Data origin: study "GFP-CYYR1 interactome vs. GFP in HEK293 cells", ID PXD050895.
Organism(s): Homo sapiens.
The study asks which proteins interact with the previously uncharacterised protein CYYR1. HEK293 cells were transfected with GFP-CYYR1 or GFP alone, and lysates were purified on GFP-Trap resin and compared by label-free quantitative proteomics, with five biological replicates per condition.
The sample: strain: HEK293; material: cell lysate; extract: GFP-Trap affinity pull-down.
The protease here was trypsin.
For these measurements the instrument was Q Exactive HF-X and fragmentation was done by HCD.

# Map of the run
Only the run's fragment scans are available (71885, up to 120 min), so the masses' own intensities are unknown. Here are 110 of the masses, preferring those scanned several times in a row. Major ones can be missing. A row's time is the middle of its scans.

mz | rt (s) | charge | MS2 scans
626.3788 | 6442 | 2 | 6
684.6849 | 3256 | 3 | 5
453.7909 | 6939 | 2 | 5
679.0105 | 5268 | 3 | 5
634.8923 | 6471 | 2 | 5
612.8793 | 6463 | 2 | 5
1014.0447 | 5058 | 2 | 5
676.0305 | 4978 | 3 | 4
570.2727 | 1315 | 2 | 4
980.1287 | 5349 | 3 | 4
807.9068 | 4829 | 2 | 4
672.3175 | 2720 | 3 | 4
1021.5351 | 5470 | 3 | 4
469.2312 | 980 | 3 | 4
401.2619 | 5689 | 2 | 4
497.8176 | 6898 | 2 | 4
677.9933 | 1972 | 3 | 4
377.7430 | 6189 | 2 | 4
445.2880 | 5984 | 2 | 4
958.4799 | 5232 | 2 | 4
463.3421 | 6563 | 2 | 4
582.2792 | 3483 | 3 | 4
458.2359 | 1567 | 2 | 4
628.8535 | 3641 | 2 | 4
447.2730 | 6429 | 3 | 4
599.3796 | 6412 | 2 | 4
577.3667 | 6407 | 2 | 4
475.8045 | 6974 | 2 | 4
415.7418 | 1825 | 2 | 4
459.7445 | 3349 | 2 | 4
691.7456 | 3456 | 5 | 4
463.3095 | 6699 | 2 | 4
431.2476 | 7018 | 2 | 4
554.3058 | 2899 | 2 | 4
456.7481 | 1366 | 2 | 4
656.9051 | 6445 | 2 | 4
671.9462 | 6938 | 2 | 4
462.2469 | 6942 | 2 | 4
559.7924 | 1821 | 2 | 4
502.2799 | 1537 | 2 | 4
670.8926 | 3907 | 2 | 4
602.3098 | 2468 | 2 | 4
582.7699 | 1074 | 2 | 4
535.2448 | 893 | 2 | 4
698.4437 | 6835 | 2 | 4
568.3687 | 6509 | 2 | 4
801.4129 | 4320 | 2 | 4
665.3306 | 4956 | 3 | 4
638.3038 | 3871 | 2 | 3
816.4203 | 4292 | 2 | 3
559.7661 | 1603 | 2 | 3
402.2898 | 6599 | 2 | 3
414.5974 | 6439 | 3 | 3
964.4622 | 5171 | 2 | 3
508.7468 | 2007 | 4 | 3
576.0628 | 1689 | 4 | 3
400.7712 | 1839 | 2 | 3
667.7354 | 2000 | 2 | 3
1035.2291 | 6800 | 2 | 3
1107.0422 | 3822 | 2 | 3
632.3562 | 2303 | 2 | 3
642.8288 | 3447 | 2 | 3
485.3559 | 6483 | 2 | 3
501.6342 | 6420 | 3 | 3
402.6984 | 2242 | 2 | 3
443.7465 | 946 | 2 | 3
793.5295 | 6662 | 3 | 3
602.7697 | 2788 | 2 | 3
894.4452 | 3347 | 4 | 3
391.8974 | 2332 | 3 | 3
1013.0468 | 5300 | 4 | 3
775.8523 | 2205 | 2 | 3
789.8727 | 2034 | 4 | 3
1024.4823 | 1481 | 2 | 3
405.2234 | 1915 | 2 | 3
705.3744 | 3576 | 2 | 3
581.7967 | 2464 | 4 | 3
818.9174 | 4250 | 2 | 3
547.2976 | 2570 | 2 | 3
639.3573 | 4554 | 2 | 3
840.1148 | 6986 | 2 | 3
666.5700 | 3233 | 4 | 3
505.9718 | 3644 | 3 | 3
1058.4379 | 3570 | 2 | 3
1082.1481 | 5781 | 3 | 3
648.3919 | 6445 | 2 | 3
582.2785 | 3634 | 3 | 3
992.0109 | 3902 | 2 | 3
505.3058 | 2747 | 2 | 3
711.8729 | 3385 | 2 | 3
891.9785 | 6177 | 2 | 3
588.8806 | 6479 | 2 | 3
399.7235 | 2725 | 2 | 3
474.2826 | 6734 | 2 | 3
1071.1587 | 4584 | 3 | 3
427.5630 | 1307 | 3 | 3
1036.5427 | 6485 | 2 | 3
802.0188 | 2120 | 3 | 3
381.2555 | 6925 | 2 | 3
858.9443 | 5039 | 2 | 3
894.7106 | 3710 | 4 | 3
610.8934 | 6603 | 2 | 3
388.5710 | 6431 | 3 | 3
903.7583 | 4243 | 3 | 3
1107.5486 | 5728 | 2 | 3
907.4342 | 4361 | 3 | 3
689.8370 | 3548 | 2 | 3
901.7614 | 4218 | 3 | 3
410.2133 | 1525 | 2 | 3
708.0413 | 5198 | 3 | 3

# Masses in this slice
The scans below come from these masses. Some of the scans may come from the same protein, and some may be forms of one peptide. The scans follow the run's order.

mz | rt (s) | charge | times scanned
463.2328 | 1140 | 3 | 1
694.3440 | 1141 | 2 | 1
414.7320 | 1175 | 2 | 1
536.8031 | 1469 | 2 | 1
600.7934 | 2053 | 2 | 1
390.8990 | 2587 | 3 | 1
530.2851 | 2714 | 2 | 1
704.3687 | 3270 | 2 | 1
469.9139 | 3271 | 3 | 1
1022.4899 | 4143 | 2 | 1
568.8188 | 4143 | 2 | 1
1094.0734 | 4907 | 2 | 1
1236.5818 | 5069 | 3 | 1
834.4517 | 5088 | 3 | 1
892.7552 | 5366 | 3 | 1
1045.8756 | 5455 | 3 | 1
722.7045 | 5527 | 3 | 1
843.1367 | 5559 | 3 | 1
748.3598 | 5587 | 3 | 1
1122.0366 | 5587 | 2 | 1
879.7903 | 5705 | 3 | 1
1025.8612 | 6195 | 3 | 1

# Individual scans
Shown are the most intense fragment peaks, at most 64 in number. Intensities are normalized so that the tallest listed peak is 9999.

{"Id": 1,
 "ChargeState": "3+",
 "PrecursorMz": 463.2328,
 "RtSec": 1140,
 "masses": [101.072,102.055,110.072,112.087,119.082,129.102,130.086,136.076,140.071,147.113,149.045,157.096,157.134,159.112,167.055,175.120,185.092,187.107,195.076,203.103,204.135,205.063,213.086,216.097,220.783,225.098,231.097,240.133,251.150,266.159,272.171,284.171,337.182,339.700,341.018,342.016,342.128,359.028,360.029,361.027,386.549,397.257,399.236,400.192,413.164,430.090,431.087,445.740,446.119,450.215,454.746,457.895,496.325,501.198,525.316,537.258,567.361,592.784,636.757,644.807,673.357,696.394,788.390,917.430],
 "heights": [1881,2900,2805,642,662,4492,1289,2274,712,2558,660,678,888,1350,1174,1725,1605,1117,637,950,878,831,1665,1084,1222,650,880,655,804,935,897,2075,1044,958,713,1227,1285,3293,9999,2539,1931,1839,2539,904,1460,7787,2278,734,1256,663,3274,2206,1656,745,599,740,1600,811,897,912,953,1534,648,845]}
Potential peptides:
1. VSQGVEDGPDTKR (0.90)
Peak identities:
- 102.055: Imm-E
- 101.072: Imm-Q
- 175.120: y1
- 159.112: a2
- 187.107: b2
- 337.182: y6^2+
- 673.357: y6
- 644.807: y12^2+
- 917.430: y8
- 592.784: y11-17^2+
- 537.258: y10^2+
- 450.215: y8-18^2+
- 788.390: y7
- 112.087: Imm-R-17

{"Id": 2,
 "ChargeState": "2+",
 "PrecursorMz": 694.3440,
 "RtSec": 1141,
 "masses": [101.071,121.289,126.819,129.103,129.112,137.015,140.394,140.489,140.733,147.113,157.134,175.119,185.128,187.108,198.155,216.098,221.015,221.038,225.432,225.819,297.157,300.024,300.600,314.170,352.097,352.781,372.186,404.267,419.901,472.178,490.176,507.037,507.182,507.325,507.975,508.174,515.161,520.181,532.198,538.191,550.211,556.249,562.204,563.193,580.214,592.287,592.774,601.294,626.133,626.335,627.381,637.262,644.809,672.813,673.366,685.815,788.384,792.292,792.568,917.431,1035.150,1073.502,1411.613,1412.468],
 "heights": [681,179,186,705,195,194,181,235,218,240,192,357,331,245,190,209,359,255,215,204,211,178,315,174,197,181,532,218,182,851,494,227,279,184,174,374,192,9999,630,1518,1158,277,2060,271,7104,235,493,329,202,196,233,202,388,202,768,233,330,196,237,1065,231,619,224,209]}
Same neutral mass as scan 1, in a different charge state and at about the same time. Shared peaks include that scan's b2, y1, y6, y7, y8 and y12^2+.
Potential peptides:
1. VSQGVEDGPDTKR (0.90)
Peak identities:
- 917.431: y8
- 673.366: y6
- 101.071: Imm-Q
- 372.186: b4
- 592.774: y11-17^2+
- 644.809: y12^2+
- 175.119: y1
- 788.384: y7
- 601.294: y11^2+
- 187.108: b2
- 592.287: y11-18^2+
- 404.267: y3
- 297.157: b3-18
- 129.112: Imm-R

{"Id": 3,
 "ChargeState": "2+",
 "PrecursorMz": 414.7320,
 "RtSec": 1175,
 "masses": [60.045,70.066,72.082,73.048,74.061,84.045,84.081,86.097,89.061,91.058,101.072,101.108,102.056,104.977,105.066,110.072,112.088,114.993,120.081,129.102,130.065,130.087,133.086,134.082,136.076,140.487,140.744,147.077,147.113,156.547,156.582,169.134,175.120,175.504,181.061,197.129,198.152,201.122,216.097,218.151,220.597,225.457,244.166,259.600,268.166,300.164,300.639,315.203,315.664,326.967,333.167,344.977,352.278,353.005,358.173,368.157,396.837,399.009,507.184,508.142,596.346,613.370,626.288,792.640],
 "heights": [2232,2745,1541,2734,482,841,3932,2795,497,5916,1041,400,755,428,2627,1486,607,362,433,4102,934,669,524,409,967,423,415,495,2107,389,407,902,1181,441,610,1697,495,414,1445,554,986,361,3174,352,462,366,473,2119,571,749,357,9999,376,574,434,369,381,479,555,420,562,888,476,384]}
Potential peptides:
1. TNGLQPAK (0.45)
Peak identities:
- 129.102: y1-18
- 84.081: Imm-K-17
- 86.097: Imm-L/I
- 70.066: Imm-P
- 315.203: y3
- 147.113: y1
- 216.097: b2
- 101.072: Imm-Q
- 613.370: y6
- 84.045: Imm-Q-17
- 130.087: y1-17
- 596.346: y6-17
- 218.151: y2
- 74.061: a1
- 201.122: y2-17
- 101.108: Imm-K

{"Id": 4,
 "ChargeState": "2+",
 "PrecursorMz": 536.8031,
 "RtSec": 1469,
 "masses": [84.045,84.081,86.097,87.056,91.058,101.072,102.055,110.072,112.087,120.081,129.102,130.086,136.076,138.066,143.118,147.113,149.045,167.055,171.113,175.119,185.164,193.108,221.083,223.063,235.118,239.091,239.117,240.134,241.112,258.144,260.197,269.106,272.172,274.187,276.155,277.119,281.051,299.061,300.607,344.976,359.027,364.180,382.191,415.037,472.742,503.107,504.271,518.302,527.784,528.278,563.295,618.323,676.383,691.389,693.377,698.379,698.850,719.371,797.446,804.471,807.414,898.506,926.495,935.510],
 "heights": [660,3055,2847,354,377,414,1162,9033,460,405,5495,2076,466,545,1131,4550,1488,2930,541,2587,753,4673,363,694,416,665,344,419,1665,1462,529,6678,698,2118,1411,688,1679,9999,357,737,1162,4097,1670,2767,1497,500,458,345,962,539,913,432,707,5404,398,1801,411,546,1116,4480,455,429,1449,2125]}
Potential peptides:
1. AVERLEVEK (0.99)
Peak identities:
- 129.102: y1-18
- 147.113: y1
- 84.081: Imm-K-17
- 86.097: Imm-L/I
- 130.086: y1-17
- 698.379: b6
- 258.144: y2-18
- 926.495: b8
- 276.155: y2
- 102.055: Imm-E
- 143.118: a2
- 797.446: b7
- 84.045: Imm-E-18
- 171.113: b2
- 112.087: Imm-R-17
- 504.271: y4
Probable second peptide in the scan: HMLPSGFRK, charge 2, m/z 536.79; its peaks: b2 269.106, b3 382.191, y6 691.389, y7 804.471, y8 935.510

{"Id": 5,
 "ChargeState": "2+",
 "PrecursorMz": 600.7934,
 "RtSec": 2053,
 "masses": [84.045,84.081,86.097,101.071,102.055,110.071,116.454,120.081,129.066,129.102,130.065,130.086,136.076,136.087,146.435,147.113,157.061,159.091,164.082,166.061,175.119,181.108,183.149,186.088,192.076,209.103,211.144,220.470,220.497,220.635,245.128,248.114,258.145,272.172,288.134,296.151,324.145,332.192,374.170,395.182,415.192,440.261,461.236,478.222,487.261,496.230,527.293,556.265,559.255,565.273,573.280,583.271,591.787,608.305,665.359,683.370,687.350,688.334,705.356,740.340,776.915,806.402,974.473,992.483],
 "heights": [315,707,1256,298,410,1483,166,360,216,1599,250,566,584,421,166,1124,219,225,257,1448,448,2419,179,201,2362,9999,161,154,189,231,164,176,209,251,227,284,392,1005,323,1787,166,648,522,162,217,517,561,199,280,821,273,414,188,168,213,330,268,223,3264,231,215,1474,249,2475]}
Potential peptides:
1. AHWTPFEGQK (0.99)
Peak identities:
- 209.103: b2
- 705.356: y6
- 992.483: y8
- 181.108: a2
- 395.182: b3
- 129.102: y1-18
- 110.071: Imm-H
- 806.402: y7
- 147.113: y1
- 332.192: y3
- 565.273: y9^2+
- 84.081: Imm-K-17
- 130.086: y1-17
- 461.236: y4
- 496.230: b4
- 102.055: Imm-E
- 324.145: int. HW
- 120.081: Imm-F
- 374.170: int. PFE
- 84.045: Imm-E-18
- 101.071: Imm-Q
- 296.151: int. HW-28
- 687.350: y6-18
- 974.473: y8-18
- 288.134: int. WT
- 159.091: Imm-W
- 688.334: y6-17
- 258.145: y2-17
- 186.088: int. GQ
- 556.265: y9-18^2+
- 591.787: precursor-18^2+
- 608.305: y5
- 245.128: int. PF
- 478.222: b4-18

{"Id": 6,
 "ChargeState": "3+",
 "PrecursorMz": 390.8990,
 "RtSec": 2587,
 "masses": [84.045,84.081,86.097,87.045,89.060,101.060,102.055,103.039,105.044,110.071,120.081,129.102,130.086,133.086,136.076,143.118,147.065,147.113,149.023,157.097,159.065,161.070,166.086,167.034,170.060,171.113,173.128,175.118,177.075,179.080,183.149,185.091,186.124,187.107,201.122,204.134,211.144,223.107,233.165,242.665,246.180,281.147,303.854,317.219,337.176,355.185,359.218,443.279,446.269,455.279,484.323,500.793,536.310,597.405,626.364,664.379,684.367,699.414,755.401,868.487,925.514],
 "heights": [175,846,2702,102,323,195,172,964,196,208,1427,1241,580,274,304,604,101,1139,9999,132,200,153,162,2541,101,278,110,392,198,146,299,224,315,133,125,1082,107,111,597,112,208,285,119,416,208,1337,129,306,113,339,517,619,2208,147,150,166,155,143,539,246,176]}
Potential peptides:
1. VADRLGLELGK (0.99)
Peak identities:
- 86.097: Imm-L/I
- 536.310: y10^2+
- 129.102: y1-18
- 147.113: y1
- 204.134: y2
- 84.081: Imm-K-17
- 500.793: y9^2+
- 143.118: a2
- 130.086: y1-17
- 317.219: y3
- 186.124: y2-18
- 443.279: y8^2+
- 171.113: b2
- 84.045: Imm-E-18
- 102.055: Imm-E
- 187.107: y2-17

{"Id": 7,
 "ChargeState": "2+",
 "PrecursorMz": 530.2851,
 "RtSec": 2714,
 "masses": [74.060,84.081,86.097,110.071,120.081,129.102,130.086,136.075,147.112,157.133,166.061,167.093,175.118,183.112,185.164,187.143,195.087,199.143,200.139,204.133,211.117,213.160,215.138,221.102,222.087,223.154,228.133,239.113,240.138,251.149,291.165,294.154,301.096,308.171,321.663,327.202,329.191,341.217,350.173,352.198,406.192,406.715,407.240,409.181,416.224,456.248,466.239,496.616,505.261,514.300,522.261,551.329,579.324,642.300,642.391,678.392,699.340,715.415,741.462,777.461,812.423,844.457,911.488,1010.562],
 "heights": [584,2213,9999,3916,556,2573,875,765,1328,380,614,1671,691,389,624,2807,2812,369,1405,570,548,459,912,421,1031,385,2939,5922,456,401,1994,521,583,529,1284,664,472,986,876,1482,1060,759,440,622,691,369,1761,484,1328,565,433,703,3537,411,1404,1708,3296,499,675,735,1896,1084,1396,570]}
Potential peptides:
1. GCGTVLLSGPR (0.98)
Peak identities:
- 86.097: Imm-L/I
- 642.391: y6
- 175.118: y1
- 416.224: y4
- 741.462: y7
- 74.060: Imm-T
- 301.096: b4-18
- 329.191: y3

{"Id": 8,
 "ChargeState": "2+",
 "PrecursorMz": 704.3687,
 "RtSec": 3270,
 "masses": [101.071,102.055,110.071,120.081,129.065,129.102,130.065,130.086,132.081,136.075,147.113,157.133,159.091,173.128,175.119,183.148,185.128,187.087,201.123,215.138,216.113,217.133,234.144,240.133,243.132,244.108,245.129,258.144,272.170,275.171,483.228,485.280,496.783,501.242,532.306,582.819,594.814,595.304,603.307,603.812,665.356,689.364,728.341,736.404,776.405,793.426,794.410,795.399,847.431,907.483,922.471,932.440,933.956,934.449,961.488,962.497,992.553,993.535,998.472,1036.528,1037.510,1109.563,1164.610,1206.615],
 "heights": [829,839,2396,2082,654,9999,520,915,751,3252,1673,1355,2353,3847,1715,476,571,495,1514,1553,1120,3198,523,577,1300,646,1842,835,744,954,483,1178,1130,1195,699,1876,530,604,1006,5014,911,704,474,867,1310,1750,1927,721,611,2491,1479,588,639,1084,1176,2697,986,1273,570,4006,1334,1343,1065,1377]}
Potential peptides:
1. GWKEIEYEVVR (0.99)
Peak identities:
- 1036.528: y8
- 136.075: Imm-Y
- 907.483: y7
- 159.091: Imm-W
- 794.410: y6
- 582.819: y9^2+
- 175.119: y1
- 776.405: y6-18
- 501.242: b4
- 485.280: y4-17
- 216.113: a2
- 1164.610: y9
- 665.356: y5
- 102.055: Imm-E
- 244.108: b2
- 483.228: b4-18

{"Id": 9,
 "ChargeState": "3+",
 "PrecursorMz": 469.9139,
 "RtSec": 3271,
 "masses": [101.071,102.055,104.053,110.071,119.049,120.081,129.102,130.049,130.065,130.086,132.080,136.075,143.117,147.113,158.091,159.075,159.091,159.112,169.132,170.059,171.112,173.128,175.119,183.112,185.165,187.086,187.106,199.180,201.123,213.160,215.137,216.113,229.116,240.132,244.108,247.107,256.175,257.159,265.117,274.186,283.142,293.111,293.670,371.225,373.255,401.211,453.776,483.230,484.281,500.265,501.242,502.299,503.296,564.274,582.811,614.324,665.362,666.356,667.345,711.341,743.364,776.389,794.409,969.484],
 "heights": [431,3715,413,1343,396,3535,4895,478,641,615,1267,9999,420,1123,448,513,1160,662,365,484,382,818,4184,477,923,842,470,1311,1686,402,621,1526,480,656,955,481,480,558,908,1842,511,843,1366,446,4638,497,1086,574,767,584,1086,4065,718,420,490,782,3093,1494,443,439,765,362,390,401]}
The same neutral mass as scan 8, at another charge and at about the same time. The peaks in common include that scan's b2, b4, y1, y5, y6 and y9^2+.
Potential peptides:
1. GWKEIEYEVVR (0.99)
Peak identities:
- 136.075: Imm-Y
- 373.255: y3
- 175.119: y1
- 502.299: y4
- 102.055: Imm-E
- 665.362: y5
- 274.186: y2
- 201.123: int. EV-28
- 216.113: a2
- 159.091: Imm-W
- 501.242: b4
- 244.108: b2
- 265.117: int. EY-28
- 293.111: int. EY
- 614.324: b5
- 484.281: y4-18
- 743.364: b6
- 483.230: b4-18
- 257.159: y2-17
- 582.811: y9^2+
- 256.175: y2-18
- 229.116: int. EV
- 158.091: y1-17
- 667.345: y10-17^2+
- 794.409: y6
- 776.389: y6-18

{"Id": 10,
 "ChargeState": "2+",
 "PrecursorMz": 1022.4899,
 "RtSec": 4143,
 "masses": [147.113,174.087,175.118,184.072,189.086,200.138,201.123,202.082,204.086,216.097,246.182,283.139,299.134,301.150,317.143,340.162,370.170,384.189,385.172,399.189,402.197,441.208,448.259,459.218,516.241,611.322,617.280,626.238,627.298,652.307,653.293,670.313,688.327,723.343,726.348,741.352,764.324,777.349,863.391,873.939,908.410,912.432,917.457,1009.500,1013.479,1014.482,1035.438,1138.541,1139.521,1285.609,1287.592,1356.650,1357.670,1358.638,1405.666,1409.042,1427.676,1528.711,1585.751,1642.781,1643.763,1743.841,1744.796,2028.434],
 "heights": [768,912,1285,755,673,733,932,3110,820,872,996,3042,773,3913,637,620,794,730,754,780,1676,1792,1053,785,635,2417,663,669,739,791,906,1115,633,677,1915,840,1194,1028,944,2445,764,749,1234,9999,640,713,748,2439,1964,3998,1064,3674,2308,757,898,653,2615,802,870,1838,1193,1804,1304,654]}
Potential peptides:
1. NSVTGGTAAFEPSVDYCVVK (0.99)
Peak identities:
- 1009.500: y9
- 1285.609: y11
- 301.150: b3
- 1356.650: y12
- 202.082: b2
- 283.139: b3-18
- 1427.676: y13
- 1138.541: y10
- 611.322: y5
- 726.348: y6
- 1642.781: y16
- 1743.841: y17
- 441.208: b5-18
- 402.197: b4
- 670.313: b8-18
- 448.259: y4
- 246.182: y2
- 201.123: int. VT
- 174.087: a2
- 216.097: int. TGG
- 1585.751: y15
- 741.352: b9-18
- 459.218: b5
- 399.189: int. PSVD
- 147.113: y1
- 184.072: b2-18
- 385.172: b4-17
- 384.189: b4-18
- 617.280: b7
- 1013.479: precursor-18^2+
- 317.143: int. TGGT
- 516.241: b6
- 688.327: b8

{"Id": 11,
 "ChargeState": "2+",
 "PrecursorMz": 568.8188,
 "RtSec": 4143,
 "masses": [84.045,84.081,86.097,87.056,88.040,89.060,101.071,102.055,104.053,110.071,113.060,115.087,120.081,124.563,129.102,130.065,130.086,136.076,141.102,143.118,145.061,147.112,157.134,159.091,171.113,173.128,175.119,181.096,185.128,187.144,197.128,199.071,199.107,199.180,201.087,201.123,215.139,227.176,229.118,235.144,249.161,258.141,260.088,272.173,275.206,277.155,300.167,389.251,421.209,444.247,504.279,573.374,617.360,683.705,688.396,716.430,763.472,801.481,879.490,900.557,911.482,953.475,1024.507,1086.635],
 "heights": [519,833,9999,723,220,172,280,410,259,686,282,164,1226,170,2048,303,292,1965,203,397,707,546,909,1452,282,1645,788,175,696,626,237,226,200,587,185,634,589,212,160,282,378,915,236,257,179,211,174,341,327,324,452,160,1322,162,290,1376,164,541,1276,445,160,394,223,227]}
Potential peptides:
1. SGLYVIDLTR (0.99)
Peak identities:
- 86.097: Imm-L/I
- 136.076: Imm-Y
- 716.430: y6
- 617.360: y5
- 879.490: y7
- 258.141: b3
- 175.119: y1
- 145.061: b2
- 201.123: int. ID-28
- 187.144: int. LT-28
- 215.139: int. LT
- 504.279: y4
- 143.118: int. GL-28
- 249.161: int. LY-28
- 389.251: y3
- 421.209: b4
- 171.113: int. GL
- 197.128: int. LT-18
- 88.040: Imm-D
- 277.155: int. LY
- 229.118: int. ID

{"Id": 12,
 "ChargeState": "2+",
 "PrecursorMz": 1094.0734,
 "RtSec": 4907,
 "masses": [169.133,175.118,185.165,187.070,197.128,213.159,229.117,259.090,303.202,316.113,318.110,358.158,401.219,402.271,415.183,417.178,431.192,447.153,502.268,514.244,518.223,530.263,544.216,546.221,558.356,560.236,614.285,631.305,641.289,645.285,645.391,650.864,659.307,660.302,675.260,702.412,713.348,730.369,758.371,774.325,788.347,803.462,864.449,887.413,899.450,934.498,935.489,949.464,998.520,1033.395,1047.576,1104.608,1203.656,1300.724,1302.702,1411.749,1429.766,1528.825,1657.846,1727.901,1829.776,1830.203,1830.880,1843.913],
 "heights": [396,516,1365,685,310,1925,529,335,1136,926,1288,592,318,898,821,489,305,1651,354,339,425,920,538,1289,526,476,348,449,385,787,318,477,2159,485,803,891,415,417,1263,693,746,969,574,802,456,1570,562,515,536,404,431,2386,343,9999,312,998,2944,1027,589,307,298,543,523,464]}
Potential peptides:
1. VIMGEEVEPVGLMTGSGVVGVK (0.99)
Peak identities:
- 1300.724: y14
- 1429.766: y15
- 1104.608: y12
- 659.307: b6
- 213.159: b2
- 447.153: int. MGEE
- 934.498: y10
- 185.165: a2
- 318.110: int. MGE
- 758.371: b7
- 303.202: y3
- 1528.825: y16
- 1411.749: y15-18
- 803.462: y9
- 316.113: int. GEE
- 530.263: b5
- 402.271: y4
- 702.412: y8
- 415.183: int. GEEV
- 887.413: b8
- 187.070: int. GE
- 358.158: int. EEV
- 229.117: int. EV
- 558.356: y6
- 650.864: y14^2+
- 1843.913: y19
- 631.305: a6
- 1047.576: y11
- 169.133: int. PV-28
- 641.289: b6-18
- 502.268: a5
- 1203.656: y13
- 259.090: int. EE
- 645.391: y7
- 401.219: b4
- 197.128: int. PV
- 431.192: int. IMGE

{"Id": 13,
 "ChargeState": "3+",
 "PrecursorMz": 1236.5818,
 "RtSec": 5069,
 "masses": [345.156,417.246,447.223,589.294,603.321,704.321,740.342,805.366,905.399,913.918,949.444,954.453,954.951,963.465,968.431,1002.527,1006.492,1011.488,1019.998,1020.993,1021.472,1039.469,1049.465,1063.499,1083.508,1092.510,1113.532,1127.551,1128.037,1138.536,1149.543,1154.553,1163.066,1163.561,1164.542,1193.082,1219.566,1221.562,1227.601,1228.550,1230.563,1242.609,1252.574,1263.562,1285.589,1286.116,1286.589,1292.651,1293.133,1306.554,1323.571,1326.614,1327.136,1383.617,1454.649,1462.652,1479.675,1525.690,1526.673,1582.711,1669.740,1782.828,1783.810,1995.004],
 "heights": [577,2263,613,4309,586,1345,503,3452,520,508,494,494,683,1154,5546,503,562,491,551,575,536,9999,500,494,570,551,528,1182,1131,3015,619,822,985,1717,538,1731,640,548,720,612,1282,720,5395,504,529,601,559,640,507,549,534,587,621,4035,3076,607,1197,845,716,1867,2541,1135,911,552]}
Potential peptides:
1. QFCQT[Dehydrated]VGYP[Oxidation]CVVRPSYVLSGAAMNVAYTDGDLER (0.40)
Peak identities:
- 1039.469: y9
- 968.431: y8
- 1252.574: y11
- 589.294: y5
- 1383.617: y12
- 805.366: y7
- 1454.649: y13
- 1138.536: y10
- 1669.740: y16
- 417.246: y3
- 1582.711: y15
- 1193.082: y22^2+
- 1163.561: b22^2+ M+1
- 704.321: y6
- 1230.563: precursor-18^3+
- 1479.675: b13
- 1127.551: b21^2+
- 963.465: b17^2+
- 1782.828: y17
- 1163.066: b22^2+
- 1525.690: y14
- 1154.553: b22-17^2+
- 1242.609: y23^2+
- 954.951: b17-17^2+
- 1219.566: b23-18^2+
- 447.223: int. PSYV
- 1462.652: b13-17
- 1326.614: b25-17^2+
- 345.156: int. MNV
- 1083.508: b20-17^2+
- 1019.998: b18^2+
- 1306.554: b12-17
- 1021.472: y9-18
- 1323.571: b12
- 1285.589: b24^2+
- 905.399: b16-17^2+
- 913.918: b16^2+
- 740.342: b13^2+
- 954.453: b17-18^2+
- 1063.499: b19^2+
- 1011.488: b18-17^2+

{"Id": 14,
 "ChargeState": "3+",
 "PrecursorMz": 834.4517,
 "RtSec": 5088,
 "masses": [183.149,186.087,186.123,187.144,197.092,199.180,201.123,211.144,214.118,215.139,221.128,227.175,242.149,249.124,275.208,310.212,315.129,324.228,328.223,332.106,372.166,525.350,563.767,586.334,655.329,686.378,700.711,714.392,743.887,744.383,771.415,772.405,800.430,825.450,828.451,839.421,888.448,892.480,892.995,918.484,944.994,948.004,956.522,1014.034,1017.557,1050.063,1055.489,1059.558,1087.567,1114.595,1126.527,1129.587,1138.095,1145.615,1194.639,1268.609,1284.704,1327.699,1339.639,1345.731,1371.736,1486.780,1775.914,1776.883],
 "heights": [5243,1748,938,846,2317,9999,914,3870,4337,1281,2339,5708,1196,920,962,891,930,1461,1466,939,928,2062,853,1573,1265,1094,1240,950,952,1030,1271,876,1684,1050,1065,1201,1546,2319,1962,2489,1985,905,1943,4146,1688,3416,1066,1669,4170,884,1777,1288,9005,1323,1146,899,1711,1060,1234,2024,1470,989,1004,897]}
Potential peptides:
1. ILTFDQLALDSPKGCGTVLLSGPR (0.90)
Peak identities:
- 199.180: a2
- 1138.095: y22^2+
- 227.175: b2
- 1087.567: y21^2+
- 1014.034: y20^2+
- 221.128: int. TF-28
- 892.480: y18^2+
- 956.522: y19^2+
- 1284.704: y13
- 800.430: y16^2+
- 1059.558: y11
- 1371.736: y14
- 328.223: b3
- 1129.587: y22-17^2+
- 215.139: int. LT
- 242.149: int. QL
- 1194.639: y23^2+
- 686.378: y14^2+
- 828.451: precursor-18^3+
- 744.383: y15^2+ M+1
- 1486.780: y15
- 743.887: y15^2+
- 186.123: int. KG
- 249.124: int. TF
- 201.123: int. TV
- 948.004: y19-17^2+
- 310.212: b3-18
- 187.144: int. LT-28
Probable second peptide in the scan: VNPSQTHNNLYAWGQETGAPILTDDVSLQVFMDHLKK, charge 5, m/z 834.22; its peaks: b2 214.118, y2 275.208, y4 525.350, y6 771.415, y7 918.484, y8 1017.557, y9 1145.615, b11 1268.609, b12 1339.639, y11 1345.731

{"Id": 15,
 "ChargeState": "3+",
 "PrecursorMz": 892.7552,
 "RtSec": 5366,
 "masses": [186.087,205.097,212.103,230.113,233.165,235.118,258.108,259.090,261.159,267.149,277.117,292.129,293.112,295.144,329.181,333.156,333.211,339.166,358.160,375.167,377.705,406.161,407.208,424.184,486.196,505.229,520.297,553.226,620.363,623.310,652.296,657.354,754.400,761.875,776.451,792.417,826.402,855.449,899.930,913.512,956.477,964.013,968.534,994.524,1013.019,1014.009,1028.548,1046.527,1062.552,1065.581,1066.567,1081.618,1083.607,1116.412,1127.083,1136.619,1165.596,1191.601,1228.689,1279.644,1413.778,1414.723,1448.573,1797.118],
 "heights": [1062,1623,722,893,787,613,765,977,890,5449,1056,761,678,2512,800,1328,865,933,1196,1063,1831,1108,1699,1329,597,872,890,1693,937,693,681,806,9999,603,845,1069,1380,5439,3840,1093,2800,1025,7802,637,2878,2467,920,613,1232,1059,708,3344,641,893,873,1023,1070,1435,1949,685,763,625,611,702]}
Potential peptides:
1. FGSTQEYEACFGQFILTPHIMTR (0.99)
Peak identities:
- 754.400: y6
- 968.534: y8
- 855.449: y7
- 1081.618: y9
- 1014.009: y17^2+
- 1228.689: y10
- 377.705: y6^2+
- 407.208: y3
- 205.097: b2
- 333.156: int. FGQ
- 375.167: b4-18
- 186.087: int. GQ
- 230.113: int. TQ
- 1116.412: b10
- 261.159: int. FI
- 520.297: y4
- 657.354: y5
- 329.181: y5^2+
- 233.165: int. FI-28
- 258.108: int. QE
- 1413.778: y12
- 292.129: b3
- 212.103: int. TQ-18
- 293.112: int. EY
- 235.118: int. PH
- 1448.573: b13
Probable second peptide in the scan: FFEEVLLFEDELHDHGVSSLSVK, charge 3, m/z 892.78; its peaks: b2 295.144, y3 333.211, b3 424.184, b4 553.226, y6 620.363, b5 652.296, y8 776.451, y9 913.512, y11 1165.596

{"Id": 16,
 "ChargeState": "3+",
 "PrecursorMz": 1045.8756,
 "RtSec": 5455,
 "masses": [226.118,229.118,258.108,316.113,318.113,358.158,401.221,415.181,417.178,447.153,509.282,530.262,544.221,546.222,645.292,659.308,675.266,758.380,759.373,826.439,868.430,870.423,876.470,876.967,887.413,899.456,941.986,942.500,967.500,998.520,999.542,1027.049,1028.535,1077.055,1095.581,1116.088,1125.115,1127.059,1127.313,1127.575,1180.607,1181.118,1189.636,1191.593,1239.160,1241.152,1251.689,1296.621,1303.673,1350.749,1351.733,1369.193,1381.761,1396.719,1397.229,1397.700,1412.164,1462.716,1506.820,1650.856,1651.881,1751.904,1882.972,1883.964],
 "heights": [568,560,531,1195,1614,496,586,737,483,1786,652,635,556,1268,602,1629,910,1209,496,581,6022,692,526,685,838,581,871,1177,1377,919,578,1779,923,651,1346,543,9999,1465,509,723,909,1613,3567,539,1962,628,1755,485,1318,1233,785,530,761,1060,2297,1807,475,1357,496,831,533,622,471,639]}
Compared with scan 12, the neutral mass is about 948.47 Da heavier. Shared peaks include scan 12's b4, b5, b6, b7 and b8. Moved by the same mass, divided by the ion's charge: that scan's y3 to 1251.689 (y11 here), y4 to 1350.749 (y12 here), y6 to 1506.820 (y14 here), y10 to 1882.972 (y18 here), y14^2+ to 1125.115 (y22^2+ here).
Potential peptides:
1. VIMGEEVEPVGLMTGSGVVGVKVPQFSFSR (0.99)
Peak identities:
- 1125.115: y22^2+
- 868.430: y7
- 1189.636: y23^2+
- 1397.229: y27^2+ M+1
- 1239.160: y24^2+
- 447.153: int. MGEE
- 1027.049: y20^2+
- 1251.689: y11
- 659.308: b6
- 318.113: int. MGE
- 1181.118: y23-17^2+
- 967.500: y8
- 1095.581: y9
- 1303.673: y25^2+
- 1350.749: y12
- 758.380: b7
- 316.113: int. GEE
- 1396.719: y27^2+
- 998.520: y19^2+
- 1180.607: y23-18^2+
- 941.986: y18^2+
- 887.413: b8
- 415.181: int. GEEV
- 876.967: y17^2+ M+1
- 1883.964: y18 M+1
- 530.262: b5
- 401.221: b4
- 226.118: int. PQ
- 229.118: int. EV
- 1116.088: y22-18^2+
- 876.470: y17^2+
- 1506.820: y14
- 358.158: int. EEV
- 1882.972: y18

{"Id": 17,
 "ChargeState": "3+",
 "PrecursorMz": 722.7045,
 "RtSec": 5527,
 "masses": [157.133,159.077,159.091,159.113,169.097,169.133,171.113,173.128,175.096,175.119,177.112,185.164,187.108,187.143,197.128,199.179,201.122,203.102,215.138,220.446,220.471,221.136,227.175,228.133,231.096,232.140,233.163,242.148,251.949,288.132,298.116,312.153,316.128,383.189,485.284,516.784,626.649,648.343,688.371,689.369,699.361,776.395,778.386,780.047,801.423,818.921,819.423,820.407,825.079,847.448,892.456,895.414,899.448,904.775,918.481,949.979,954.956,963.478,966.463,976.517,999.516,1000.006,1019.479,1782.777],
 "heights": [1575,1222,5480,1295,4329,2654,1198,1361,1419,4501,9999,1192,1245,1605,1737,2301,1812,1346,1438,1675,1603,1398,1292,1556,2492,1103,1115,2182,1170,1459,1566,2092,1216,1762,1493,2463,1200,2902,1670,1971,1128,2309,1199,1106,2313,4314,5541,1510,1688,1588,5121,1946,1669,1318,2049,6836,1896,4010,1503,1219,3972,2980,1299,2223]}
Potential peptides:
1. APVDFGYVGIDSILEQMRR (0.90)
Peak identities:
- 949.979: y16^2+
- 819.423: y14^2+ M+1
- 892.456: y15^2+
- 175.119: y1
- 169.097: b2
- 818.921: y14^2+
- 999.516: y17^2+
- 516.784: y8^2+
- 312.153: int. PVD
- 383.189: b4

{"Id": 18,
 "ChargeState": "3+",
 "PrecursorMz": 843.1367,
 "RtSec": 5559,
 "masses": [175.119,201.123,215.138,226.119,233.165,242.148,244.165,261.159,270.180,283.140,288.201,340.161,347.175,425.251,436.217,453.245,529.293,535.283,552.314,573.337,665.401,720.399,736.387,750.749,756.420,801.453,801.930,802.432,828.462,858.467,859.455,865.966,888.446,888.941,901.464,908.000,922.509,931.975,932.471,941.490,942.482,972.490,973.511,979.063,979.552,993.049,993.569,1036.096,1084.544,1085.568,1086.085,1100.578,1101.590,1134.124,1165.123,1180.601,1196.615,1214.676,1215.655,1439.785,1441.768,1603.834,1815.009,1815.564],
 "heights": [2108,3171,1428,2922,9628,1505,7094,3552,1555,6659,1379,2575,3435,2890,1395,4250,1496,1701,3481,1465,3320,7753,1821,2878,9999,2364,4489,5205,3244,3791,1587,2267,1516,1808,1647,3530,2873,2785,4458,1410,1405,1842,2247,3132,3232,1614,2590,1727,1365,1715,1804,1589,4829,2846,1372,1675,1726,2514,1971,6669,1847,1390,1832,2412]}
Potential peptides:
1. FLPGQGLVLYPQIGDKLDIICPK (0.99)
Peak identities:
- 756.420: y21^3+
- 233.165: a2
- 720.399: y13^2+
- 244.165: y2
- 1439.785: y13
- 283.140: int. PGQ
- 802.432: y14^2+ M+1
- 1101.590: y10
- 801.930: y14^2+
- 453.245: int. PGQGL
- 858.467: y15^2+
- 261.159: b2
- 908.000: y16^2+
- 552.314: int. PGQGLV
- 347.175: y3
- 1134.124: y21^2+
- 340.161: int. PGQG
- 1214.676: y11
- 801.453: y7
- 1815.009: y16
- 993.049: y18^2+
- 270.180: int. GLV
- 573.337: y5

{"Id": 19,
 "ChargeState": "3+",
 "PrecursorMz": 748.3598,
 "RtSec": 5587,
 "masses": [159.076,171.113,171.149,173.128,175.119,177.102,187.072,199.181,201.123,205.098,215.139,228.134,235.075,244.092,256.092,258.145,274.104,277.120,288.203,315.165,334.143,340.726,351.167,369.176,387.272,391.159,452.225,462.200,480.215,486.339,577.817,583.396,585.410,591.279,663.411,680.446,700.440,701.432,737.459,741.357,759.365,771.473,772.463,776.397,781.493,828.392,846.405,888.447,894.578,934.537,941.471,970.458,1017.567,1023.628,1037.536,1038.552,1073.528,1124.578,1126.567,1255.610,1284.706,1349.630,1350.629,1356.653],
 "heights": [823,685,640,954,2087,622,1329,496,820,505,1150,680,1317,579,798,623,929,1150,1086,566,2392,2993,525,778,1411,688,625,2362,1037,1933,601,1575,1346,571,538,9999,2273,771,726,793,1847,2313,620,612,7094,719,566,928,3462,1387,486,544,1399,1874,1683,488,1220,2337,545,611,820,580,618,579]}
Potential peptides:
1. GESLADSVQTMSCYADVVVLR (0.99)
Peak identities:
- 1124.578: y10
- 771.473: y7
- 700.440: y6
- 175.119: y1
- 486.339: y4
- 1037.536: y9
- 387.272: y3
- 934.537: y8
- 585.410: y5
- 187.072: b2
- 288.203: y2
- 274.104: b3
- 159.076: a2
- 256.092: b3-18
- 369.176: b4-18
- 1255.610: y11
- 1356.653: y12
- 315.165: int. SVQ
- 970.458: b10-18

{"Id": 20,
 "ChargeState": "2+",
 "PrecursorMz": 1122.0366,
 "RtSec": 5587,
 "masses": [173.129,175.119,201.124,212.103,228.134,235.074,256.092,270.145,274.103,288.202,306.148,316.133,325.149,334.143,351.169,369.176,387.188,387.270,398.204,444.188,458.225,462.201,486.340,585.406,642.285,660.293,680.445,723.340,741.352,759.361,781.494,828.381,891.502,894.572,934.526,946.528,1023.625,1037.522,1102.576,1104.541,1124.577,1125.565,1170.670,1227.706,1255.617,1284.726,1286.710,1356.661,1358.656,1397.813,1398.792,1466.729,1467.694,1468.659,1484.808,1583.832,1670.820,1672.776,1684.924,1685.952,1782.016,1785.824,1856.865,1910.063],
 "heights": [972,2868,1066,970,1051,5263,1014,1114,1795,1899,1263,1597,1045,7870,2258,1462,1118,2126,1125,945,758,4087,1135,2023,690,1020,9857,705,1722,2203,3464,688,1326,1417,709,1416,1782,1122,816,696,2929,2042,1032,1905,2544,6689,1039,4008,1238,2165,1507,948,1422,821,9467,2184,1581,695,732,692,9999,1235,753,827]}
Same neutral mass as scan 19, in a different charge state and at about the same time. Recurring here: that scan's y2, y3, y4, y5, y8, y10, y11 and y12.
Potential peptides:
1. GESLADSVQTMSCYADVVVLR (0.99)
Peak identities:
- 1356.661: y12
- 1124.577: y10
- 175.119: y1
- 1255.617: y11
- 759.361: b8
- 387.270: y3
- 585.406: y5
- 288.202: y2
- 274.103: b3
- 1670.820: y15
- 369.176: b4-18
- 1467.694: y13-17
- 486.340: y4
- 387.188: b4
- 256.092: b3-18
- 1466.729: y13-18
- 458.225: b5
- 1856.865: y17
- 934.526: y8

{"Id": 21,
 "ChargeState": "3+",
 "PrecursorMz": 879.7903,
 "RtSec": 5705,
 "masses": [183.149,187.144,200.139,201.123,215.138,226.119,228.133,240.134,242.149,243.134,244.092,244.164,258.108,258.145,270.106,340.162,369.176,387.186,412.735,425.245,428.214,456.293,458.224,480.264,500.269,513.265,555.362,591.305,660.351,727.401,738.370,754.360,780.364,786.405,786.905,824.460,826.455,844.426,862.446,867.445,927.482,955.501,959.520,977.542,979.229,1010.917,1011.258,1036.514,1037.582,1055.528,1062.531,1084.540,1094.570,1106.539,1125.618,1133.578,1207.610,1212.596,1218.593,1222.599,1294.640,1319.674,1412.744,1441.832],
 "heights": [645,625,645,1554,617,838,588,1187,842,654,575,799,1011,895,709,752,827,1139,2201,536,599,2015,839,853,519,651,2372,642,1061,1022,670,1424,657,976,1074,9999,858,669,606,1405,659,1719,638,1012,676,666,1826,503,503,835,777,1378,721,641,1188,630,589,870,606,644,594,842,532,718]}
Potential peptides:
1. GSLEIADQLQGLSLQEMPGDVPLAR (0.99)
Peak identities:
- 824.460: y8
- 555.362: y5
- 412.735: y8^2+
- 456.293: y4
- 955.501: y9
- 201.123: int. SL
- 1084.540: y10
- 240.134: b3-18
- 387.186: b4
- 727.401: y7
- 258.108: int. QE
- 258.145: b3
- 1212.596: y11
- 242.149: int. QL
- 458.224: int. SLQE
- 1055.528: b10
- 369.176: b4-18
- 270.106: int. PGD
- 927.482: b9
- 243.134: int. LE
- 215.138: int. LE-28
- 428.214: int. IADQ
- 1294.640: b13-18
- 1207.610: b12-18
- 244.092: int. DQ
- 500.269: b5

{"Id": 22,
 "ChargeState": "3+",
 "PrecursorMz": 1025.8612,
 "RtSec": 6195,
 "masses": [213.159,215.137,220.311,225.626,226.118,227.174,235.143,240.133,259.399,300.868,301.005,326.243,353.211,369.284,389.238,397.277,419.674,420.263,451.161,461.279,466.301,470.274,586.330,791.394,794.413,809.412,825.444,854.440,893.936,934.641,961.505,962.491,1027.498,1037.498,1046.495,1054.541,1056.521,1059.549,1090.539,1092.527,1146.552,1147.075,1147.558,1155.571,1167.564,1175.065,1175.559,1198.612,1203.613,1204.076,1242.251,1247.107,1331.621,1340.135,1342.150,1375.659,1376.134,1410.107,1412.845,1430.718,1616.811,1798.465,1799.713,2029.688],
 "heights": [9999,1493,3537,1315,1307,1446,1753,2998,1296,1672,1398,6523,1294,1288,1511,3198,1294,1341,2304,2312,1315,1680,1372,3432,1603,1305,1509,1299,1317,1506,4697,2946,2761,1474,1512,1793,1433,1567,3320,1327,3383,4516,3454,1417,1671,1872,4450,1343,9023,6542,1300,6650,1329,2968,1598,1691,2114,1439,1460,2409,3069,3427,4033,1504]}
Potential peptides:
1. VLLAWSGGPSSSSMVWQVLEGLSQDSAKR (0.90)
Peak identities:
- 213.159: b2
- 1203.613: y11
- 1247.107: y24^2+
- 326.243: b3
- 961.505: y9
- 1175.559: y22^2+ M+1
- 791.394: y7
- 1146.552: y21^2+
- 1090.539: y10
- 397.277: b4
- 1616.811: y14
- 1340.135: y25^2+
- 461.279: y4
- 1175.065: y22^2+
- 1054.541: y19^2+
- 1375.659: y26^2+
- 227.174: int. LL
- 1331.621: y25-17^2+
- 369.284: a4

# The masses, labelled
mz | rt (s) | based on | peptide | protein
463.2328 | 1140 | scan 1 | VSQGVEDGPDTKR | SAE1
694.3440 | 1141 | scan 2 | VSQGVEDGPDTKR | SAE1
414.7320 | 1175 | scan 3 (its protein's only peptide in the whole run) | TNGLQPAK (only a guess) | DCP2, if the peptide is right (rests on one peptide)
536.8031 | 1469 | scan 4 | AVERLEVEK | HDLBP
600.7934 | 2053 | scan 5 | AHWTPFEGQK | CAD
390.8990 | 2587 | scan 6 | VADRLGLELGK | PRPS2
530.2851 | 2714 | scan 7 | GCGTVLLSGPR | RPL18
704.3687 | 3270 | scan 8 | GWKEIEYEVVR | CAD (or a close relative)
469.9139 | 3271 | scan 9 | GWKEIEYEVVR | CAD (or a close relative)
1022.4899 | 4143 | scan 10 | NSVTGGTAAFEPSVDYCVVK | CAD
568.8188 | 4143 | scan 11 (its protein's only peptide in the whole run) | SGLYVIDLTR | SIMC1 (rests on one peptide)
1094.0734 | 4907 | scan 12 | VIMGEEVEPVGLMTGSGVVGVK | CAD
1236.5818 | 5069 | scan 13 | QFCQT[Dehydrated]VGYP[Oxidation]CVVRPSYVLSGAAMNVAYTDGDLER (only a guess) | CAD, if the peptide is right
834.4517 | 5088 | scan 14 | ILTFDQLALDSPKGCGTVLLSGPR | RPL18
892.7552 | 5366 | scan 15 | FGSTQEYEACFGQFILTPHIMTR | CAD
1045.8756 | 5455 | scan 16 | VIMGEEVEPVGLMTGSGVVGVKVPQFSFSR | CAD
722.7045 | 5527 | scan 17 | APVDFGYVGIDSILEQMRR | SEPTIN9
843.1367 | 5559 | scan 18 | FLPGQGLVLYPQIGDKLDIICPK | EFNB2
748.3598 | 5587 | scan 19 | GESLADSVQTMSCYADVVVLR | CAD
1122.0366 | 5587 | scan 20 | GESLADSVQTMSCYADVVVLR | CAD
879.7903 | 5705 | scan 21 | GSLEIADQLQGLSLQEMPGDVPLAR | ESPL1
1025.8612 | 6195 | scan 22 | VLLAWSGGPSSSSMVWQVLEGLSQDSAKR | CTU2

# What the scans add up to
- Scans 5, 8, 9, 10, 12, 15, 16, 19 and 20: 7 peptides of Multifunctional protein CAD (CAD, P27708). These scans cover residues 596-606, 720-739, 1241-1270, 1769-1778, 2004-2024 and 2152-2174 of its 2225 residues. 1 of the peptides could also come from a close relative. Scan 13 may belong here too.
- Scans 7 and 14: 2 peptides of Large ribosomal subunit protein eL18 (RPL18, Q07020). These scans cover residues 120-143 of its 188 residues.